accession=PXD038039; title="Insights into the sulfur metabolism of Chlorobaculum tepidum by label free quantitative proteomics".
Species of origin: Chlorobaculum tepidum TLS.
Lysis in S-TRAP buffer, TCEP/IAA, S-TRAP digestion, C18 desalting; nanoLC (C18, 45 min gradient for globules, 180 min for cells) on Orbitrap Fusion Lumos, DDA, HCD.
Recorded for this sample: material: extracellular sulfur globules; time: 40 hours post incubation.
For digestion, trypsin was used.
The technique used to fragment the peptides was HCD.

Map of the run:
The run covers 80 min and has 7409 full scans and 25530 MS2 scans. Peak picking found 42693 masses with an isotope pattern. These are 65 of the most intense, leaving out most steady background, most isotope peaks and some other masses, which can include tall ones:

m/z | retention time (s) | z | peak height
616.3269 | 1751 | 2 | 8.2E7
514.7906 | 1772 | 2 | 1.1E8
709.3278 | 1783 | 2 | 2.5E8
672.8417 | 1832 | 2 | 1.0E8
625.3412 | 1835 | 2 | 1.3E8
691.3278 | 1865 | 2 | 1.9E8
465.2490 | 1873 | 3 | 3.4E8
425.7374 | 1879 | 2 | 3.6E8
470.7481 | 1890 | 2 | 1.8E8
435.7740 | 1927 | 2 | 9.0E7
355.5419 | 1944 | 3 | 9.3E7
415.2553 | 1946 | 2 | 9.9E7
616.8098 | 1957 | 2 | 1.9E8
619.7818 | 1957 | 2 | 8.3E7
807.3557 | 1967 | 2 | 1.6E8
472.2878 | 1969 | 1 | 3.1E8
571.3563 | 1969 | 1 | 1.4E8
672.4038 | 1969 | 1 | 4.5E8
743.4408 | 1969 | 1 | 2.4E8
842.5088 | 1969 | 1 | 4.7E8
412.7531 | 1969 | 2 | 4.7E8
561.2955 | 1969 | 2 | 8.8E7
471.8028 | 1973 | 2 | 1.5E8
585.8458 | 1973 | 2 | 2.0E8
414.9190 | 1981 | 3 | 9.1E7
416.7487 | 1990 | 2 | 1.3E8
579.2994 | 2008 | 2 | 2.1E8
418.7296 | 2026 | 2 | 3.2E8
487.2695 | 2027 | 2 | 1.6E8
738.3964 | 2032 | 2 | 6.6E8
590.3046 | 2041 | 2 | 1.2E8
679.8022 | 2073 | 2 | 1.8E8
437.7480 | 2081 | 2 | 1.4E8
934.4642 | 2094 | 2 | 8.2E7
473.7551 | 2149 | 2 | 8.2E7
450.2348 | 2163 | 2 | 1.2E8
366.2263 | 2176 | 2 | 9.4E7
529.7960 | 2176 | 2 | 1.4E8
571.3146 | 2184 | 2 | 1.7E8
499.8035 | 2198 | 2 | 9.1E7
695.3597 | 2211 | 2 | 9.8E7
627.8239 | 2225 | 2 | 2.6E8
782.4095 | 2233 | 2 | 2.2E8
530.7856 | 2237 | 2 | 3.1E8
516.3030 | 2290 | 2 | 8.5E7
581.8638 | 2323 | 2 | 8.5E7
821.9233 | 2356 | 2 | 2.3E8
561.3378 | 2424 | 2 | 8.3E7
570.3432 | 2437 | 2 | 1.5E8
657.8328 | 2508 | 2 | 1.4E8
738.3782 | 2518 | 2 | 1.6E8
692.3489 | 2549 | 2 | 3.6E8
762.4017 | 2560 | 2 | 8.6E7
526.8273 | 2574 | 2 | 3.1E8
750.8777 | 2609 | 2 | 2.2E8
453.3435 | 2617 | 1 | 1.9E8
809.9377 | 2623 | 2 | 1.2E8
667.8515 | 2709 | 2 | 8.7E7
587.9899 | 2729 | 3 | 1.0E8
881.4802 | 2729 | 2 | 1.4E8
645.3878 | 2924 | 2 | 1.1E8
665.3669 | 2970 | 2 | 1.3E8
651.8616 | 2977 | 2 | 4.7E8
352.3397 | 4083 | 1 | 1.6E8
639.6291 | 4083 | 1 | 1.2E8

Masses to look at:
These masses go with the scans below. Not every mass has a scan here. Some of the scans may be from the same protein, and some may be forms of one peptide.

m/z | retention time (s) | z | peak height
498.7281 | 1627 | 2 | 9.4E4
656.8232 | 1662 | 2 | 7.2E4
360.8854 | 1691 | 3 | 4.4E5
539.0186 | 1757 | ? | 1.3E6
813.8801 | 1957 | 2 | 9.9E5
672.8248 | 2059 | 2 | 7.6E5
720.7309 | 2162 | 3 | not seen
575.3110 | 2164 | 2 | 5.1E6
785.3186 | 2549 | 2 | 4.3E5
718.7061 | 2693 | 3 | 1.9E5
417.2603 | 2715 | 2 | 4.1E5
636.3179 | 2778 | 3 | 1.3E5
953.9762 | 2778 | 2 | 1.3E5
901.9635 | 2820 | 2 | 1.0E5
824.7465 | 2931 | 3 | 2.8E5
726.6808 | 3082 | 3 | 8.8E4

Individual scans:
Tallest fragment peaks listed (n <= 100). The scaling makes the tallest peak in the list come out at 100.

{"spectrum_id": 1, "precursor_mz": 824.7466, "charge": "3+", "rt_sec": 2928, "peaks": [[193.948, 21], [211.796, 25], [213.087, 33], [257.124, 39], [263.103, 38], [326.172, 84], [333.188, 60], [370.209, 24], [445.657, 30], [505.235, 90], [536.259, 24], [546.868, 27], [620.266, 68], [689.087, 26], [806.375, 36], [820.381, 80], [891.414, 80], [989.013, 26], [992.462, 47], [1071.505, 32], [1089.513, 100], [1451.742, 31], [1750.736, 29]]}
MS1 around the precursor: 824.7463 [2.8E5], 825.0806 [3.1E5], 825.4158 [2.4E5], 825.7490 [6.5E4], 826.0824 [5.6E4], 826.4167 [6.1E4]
What it could be:
1. AIAGQPDILIFDEPTASLDGDTGR (confidence 0.90)
Source protein: ABC-type export system, ATP-binding subunit (CT0552, Q8KEY0)
Identified fragments:
m/z 333.188: y3
m/z 505.235: y5
m/z 620.266: y6
m/z 820.381: y8
m/z 891.414: y9
m/z 992.462: y10
m/z 1089.513: y11
m/z 1071.505: y11-18
m/z 536.259: y11-18^2
m/z 213.087: internal-PD
m/z 257.124: internal-AGQ
m/z 263.103: internal-FD
m/z 326.172: internal-PDI
m/z 370.209: internal-IAGQ

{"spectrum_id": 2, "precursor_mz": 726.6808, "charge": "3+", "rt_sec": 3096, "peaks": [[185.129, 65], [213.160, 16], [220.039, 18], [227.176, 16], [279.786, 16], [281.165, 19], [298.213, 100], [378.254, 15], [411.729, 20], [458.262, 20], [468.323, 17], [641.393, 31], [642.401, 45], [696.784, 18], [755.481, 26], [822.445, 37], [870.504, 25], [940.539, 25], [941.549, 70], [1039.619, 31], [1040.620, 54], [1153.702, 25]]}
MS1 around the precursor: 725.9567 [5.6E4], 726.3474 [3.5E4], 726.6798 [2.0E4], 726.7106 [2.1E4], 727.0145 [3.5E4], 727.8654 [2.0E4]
What it could be: none found

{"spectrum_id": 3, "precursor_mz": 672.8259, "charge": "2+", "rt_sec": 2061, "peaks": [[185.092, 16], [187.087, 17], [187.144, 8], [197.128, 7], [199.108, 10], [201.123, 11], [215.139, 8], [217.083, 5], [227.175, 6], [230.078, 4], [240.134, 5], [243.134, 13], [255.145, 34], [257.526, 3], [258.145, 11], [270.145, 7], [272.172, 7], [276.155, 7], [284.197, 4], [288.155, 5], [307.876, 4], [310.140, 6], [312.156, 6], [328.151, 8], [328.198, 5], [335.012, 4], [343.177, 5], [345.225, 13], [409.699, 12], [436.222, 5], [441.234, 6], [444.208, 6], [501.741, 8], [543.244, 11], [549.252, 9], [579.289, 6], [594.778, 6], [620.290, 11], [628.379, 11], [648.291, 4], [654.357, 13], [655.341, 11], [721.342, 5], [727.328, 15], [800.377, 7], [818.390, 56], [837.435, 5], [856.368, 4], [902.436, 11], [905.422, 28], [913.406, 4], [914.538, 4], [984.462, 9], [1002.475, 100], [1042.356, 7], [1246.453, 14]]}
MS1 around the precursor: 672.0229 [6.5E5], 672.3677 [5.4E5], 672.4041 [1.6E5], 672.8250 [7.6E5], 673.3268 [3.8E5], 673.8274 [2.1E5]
What it could be:
1. GVWPSPTASADEK (confidence 0.99)
Source protein: DNA polymerase III subunit gamma/tau (dnaZX, Q8KCT6)
Identified fragments:
m/z 276.155: y2
m/z 549.252: y5
m/z 620.290: y6
m/z 721.342: y7
m/z 818.390: y8
m/z 409.699: y8^2
m/z 905.422: y9
m/z 1002.475: y10
m/z 501.741: y10^2
m/z 594.778: y11^2
m/z 343.177: b3
m/z 258.145: y2-18
m/z 444.208: y4-18
m/z 800.377: y8-18
m/z 984.462: y10-18
m/z 185.092: internal-PS
m/z 199.108: internal-PT
m/z 270.145: internal-PTA
m/z 543.244: internal-PTASAD

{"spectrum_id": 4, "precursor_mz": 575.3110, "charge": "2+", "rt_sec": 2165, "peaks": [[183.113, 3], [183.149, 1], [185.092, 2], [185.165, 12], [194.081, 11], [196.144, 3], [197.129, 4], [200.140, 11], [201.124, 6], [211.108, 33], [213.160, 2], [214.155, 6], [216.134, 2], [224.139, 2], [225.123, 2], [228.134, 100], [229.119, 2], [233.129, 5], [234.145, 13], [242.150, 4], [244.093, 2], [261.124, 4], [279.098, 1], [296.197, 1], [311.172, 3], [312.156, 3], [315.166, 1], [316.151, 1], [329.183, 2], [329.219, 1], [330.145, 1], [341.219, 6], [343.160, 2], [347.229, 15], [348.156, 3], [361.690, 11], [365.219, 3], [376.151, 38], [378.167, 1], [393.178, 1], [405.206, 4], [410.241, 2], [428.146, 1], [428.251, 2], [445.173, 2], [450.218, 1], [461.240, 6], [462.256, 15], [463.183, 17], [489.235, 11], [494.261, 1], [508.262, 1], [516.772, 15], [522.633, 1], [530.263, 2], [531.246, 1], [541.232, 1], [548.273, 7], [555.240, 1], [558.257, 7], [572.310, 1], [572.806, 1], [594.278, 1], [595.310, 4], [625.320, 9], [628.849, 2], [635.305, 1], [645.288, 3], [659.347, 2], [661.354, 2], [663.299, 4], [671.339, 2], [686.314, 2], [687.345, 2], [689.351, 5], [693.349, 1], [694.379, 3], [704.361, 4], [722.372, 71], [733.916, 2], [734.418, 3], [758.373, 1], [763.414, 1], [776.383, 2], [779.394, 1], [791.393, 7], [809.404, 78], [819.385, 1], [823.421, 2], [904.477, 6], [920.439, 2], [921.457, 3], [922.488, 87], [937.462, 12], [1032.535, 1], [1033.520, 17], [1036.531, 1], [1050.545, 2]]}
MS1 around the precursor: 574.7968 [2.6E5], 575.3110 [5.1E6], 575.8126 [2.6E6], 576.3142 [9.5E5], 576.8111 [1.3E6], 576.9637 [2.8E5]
What it could be:
1. VQISPYDLSK (confidence 0.99)
Source protein: Translation initiation factor IF-1 (infA, Q8KAJ3)
Identified fragments:
m/z 234.145: y2
m/z 347.229: y3
m/z 462.256: y4
m/z 625.320: y5
m/z 722.372: y6
m/z 361.690: y6^2
m/z 809.404: y7
m/z 405.206: y7^2
m/z 922.488: y8
m/z 1050.545: y9
m/z 228.134: b2
m/z 341.219: b3
m/z 428.251: b4
m/z 216.134: y2-18
m/z 329.219: y3-18
m/z 704.361: y6-18
m/z 791.393: y7-18
m/z 904.477: y8-18
m/z 1032.535: y9-18
m/z 1033.520: y9-17
m/z 516.772: y9-18^2
m/z 211.108: b2-17
m/z 410.241: b4-18
m/z 671.339: b6-17
m/z 200.140: a2
m/z 183.113: internal-IS-18
m/z 185.092: internal-SP
m/z 201.124: internal-IS
m/z 214.155: internal-QI-28
m/z 229.119: internal-DL
m/z 233.129: internal-PY-28
m/z 242.150: internal-QI
m/z 261.124: internal-PY
m/z 279.098: internal-YD
m/z 311.172: internal-QIS-18
m/z 316.151: internal-DLS
m/z 329.183: internal-QIS
m/z 330.145: internal-SPY-18
m/z 348.156: internal-SPY
m/z 376.151: internal-PYD
m/z 461.240: internal-ISPY
m/z 463.183: internal-SPYD
m/z 489.235: internal-PYDL

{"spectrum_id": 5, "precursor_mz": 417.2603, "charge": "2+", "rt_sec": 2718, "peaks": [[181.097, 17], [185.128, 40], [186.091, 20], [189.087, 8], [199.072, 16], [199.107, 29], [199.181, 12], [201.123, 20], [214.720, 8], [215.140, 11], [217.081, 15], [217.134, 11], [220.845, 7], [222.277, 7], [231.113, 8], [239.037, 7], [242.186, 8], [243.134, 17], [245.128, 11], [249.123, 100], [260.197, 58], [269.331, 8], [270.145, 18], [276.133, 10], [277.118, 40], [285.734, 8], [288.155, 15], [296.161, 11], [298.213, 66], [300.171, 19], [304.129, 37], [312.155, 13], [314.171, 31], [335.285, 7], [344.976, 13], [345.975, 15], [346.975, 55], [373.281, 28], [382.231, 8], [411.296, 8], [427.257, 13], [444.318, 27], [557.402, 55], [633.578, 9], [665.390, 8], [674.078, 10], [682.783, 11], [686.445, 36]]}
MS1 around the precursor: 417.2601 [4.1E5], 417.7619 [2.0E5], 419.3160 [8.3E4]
What it could be:
1. FELALLK (confidence 0.99)
Source protein: DNA polymerase III subunit gamma/tau (dnaZX, Q8KCT6)
Identified fragments:
m/z 260.197: y2
m/z 373.281: y3
m/z 444.318: y4
m/z 557.402: y5
m/z 686.445: y6
m/z 277.118: b2
m/z 242.186: y2-18
m/z 249.123: a2
m/z 296.161: internal-ELA-18
m/z 298.213: internal-LAL
m/z 314.171: internal-ELA
m/z 411.296: internal-LALL
m/z 427.257: internal-ELAL

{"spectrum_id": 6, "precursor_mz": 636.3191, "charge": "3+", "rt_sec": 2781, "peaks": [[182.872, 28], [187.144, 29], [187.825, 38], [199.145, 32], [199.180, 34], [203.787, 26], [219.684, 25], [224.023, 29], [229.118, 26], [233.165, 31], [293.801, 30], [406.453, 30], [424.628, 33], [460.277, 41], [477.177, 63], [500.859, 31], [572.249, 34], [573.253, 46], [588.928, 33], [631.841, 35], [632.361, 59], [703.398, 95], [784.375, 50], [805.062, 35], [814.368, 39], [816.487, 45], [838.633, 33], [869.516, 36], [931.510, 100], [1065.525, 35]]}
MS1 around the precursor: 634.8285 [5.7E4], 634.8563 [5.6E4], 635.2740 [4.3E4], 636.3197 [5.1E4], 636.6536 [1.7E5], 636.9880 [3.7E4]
What it could be:
1. M(ox)NNTIAESVDLATAIAEK (confidence 0.90)
Source protein: Triosephosphate isomerase (tpiA, Q8KCH7)
Identified fragments:
m/z 460.277: y4
m/z 632.361: y6
m/z 703.398: y7
m/z 816.487: y8
m/z 931.510: y9
m/z 477.177: b4
m/z 572.249: b5-18

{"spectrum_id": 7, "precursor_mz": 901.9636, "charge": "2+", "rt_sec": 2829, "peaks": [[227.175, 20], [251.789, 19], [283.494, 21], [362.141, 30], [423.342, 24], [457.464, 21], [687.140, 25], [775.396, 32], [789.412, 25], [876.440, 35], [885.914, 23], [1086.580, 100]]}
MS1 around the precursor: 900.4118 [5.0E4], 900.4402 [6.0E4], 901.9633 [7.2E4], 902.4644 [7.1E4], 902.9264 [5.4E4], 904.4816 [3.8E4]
What it could be:
1. LLVM(ox)DEPLSALDDSLR (confidence 0.90)
Source protein: Molybdenum ABC transporter, ATP-binding protein (modC, Q8KF80)
Identified fragments:
m/z 789.412: y7
m/z 876.440: y8
m/z 1086.580: y10
m/z 227.175: b2
m/z 362.141: internal-VM(ox)D

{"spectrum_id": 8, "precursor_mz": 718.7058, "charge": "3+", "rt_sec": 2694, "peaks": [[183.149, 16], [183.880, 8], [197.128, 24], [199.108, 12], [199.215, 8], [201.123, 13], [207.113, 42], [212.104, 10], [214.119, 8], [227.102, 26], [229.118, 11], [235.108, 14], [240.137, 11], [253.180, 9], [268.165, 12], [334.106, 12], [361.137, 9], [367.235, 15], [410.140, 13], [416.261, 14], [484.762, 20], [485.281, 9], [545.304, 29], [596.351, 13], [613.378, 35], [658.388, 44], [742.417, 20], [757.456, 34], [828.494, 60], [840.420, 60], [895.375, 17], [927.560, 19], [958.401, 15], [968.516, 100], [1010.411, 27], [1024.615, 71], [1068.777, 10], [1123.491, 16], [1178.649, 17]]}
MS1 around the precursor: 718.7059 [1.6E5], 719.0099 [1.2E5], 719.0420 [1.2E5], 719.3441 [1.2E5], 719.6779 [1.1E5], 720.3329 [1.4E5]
What it could be:
1. VEENVAGTDSGAPVAVLEQLR (confidence 0.90)
Source protein: DNA polymerase III subunit gamma/tau (dnaZX, Q8KCT6)
Identified fragments:
m/z 416.261: y3
m/z 545.304: y4
m/z 658.388: y5
m/z 757.456: y6
m/z 828.494: y7
m/z 927.560: y8
m/z 1024.615: y9
m/z 229.118: b2
m/z 201.123: a2
m/z 268.165: internal-APV
m/z 361.137: internal-GTDS
m/z 367.235: internal-PVAV
Apparently also in the isolation window: SFGEM(ox)FDFPLPEEPNVRK (3+), giving b2 235.108, y5 613.378, y6 742.417, y8 968.516, y10 1178.649

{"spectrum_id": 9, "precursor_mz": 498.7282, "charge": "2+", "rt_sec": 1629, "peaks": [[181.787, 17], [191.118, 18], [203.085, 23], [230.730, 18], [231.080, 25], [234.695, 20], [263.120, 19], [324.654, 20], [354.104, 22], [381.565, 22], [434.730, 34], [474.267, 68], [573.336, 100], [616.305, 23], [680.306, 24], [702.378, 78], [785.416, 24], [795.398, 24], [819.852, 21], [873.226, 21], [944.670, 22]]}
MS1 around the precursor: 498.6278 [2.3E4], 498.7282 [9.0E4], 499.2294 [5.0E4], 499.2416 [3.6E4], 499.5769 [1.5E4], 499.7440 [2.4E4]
What it could be:
1. M(ox)M(ox)EVAIDR (confidence 0.90)
Source protein: DUF3856 domain-containing protein (CT2138, Q8KAL8)
Identified fragments:
m/z 474.267: y4
m/z 573.336: y5
m/z 702.378: y6
m/z 785.416: y7-64
m/z 231.080: b2-64

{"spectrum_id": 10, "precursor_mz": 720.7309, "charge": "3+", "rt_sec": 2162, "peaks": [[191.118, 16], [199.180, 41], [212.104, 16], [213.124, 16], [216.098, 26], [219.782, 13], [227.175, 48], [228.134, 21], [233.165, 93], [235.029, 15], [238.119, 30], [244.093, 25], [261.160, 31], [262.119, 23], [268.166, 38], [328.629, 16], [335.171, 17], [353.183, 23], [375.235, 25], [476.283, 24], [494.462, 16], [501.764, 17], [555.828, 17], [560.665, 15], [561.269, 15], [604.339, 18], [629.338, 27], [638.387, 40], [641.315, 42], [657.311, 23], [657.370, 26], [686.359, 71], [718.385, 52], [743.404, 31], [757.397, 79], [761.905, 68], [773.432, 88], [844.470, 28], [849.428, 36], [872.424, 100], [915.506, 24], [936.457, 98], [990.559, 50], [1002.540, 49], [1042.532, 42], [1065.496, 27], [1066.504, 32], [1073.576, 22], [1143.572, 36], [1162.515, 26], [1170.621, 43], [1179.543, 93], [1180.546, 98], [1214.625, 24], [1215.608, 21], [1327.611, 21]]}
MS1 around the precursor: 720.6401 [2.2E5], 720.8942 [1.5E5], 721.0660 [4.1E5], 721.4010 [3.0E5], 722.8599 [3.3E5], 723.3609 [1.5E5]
What it could be:
1. KLEPVAPPSAPASAAPFKPER (confidence 0.90)
Source protein: DNA polymerase III subunit gamma/tau (dnaZX, Q8KCT6)
Identified fragments:
m/z 773.432: y6
m/z 844.470: y7
m/z 915.506: y8
m/z 1002.540: y9
m/z 1073.576: y10
m/z 1170.621: y11
m/z 761.905: y15^2
m/z 638.387: b6
m/z 990.559: b10
m/z 268.166: internal-PVA
m/z 353.183: internal-APPS

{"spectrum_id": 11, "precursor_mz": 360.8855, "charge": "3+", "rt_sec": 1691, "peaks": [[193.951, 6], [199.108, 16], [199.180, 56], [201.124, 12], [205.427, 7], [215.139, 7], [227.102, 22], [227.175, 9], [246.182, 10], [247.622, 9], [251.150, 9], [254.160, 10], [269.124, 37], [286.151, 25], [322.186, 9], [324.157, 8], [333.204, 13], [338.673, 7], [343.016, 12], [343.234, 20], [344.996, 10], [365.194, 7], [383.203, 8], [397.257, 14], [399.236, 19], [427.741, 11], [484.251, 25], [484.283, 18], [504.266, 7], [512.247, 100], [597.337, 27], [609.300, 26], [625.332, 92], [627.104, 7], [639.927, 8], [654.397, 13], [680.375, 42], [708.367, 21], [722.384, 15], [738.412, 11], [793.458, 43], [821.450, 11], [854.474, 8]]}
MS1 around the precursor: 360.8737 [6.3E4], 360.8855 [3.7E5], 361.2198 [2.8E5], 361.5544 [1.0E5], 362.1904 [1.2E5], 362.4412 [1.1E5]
What it could be:
1. LIERPEPVK (confidence 0.95)
Source protein: DNA polymerase III subunit gamma/tau (dnaZX, Q8KCT6)
Identified fragments:
m/z 246.182: y2
m/z 343.234: y3
m/z 854.474: y7
m/z 427.741: y7^2
m/z 484.283: y8^2
m/z 227.175: b2
m/z 738.412: b6
m/z 199.180: a2

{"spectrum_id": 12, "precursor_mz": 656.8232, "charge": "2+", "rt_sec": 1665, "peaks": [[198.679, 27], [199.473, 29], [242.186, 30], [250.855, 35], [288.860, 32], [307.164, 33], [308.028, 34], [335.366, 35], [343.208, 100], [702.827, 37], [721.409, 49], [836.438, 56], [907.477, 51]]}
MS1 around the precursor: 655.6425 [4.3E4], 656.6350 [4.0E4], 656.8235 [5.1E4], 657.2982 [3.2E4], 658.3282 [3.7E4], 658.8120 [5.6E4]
What it could be:
1. FGSNADQHLPAR (confidence 0.90)
Source protein: DNA polymerase III subunit gamma/tau (dnaZX, Q8KCT6)
Identified fragments:
m/z 343.208: y3
m/z 721.409: y6
m/z 836.438: y7
m/z 907.477: y8

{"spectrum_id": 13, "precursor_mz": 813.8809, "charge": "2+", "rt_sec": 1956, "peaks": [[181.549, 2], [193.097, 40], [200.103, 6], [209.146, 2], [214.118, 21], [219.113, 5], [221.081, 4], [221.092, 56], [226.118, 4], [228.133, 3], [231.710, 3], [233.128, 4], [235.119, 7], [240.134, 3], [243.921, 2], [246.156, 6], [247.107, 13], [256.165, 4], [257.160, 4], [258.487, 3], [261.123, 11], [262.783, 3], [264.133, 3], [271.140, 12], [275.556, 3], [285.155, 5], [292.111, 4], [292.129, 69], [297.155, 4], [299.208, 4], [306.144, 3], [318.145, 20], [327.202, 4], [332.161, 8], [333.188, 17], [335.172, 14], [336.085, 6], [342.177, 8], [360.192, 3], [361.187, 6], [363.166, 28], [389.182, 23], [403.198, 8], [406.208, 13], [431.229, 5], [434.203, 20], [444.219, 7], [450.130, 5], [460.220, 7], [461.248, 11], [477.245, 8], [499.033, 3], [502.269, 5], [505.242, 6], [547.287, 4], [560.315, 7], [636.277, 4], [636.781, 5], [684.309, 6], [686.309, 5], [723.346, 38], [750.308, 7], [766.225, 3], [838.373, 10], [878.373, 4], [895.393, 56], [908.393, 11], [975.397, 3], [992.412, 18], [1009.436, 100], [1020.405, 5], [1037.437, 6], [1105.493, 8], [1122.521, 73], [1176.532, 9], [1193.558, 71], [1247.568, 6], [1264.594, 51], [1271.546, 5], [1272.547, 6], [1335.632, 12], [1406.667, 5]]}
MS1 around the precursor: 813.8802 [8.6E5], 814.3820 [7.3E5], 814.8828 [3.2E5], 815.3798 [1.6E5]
What it could be: not identified

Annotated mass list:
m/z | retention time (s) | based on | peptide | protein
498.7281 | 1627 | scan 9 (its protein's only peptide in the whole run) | M(ox)M(ox)EVAIDR | DUF3856 domain-containing protein (Q8KAL8) (rests on one peptide)
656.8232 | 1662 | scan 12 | FGSNADQHLPAR | dnaZX
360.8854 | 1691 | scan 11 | LIERPEPVK | dnaZX
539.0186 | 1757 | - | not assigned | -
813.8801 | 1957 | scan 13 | not assigned | -
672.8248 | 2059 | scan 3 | GVWPSPTASADEK | dnaZX
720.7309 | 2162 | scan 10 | KLEPVAPPSAPASAAPFKPER | dnaZX
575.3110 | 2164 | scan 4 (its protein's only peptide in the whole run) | VQISPYDLSK | infA (rests on one peptide)
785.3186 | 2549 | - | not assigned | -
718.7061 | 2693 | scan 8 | VEENVAGTDSGAPVAVLEQLR | dnaZX
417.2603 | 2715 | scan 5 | FELALLK | dnaZX
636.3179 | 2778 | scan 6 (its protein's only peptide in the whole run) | M(ox)NNTIAESVDLATAIAEK | tpiA (rests on one peptide)
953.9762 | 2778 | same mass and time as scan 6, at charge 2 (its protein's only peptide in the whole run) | M(ox)NNTIAESVDLATAIAEK | tpiA (rests on one peptide)
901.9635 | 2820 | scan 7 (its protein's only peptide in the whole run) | LLVM(ox)DEPLSALDDSLR | modC (rests on one peptide)
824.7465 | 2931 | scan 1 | AIAGQPDILIFDEPTASLDGDTGR | ABC-type export system, ATP-binding subunit (Q8KEY0)
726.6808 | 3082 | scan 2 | not assigned | -

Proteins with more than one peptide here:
- Scans 3, 5, 8, 10, 11 and 12: 6 peptides of DNA polymerase III subunit gamma/tau (dnaZX, Q8KCT6). These scans cover residues 316-324, 363-369, 376-388, 390-410, 470-481 and 486-506 of its 620 residues.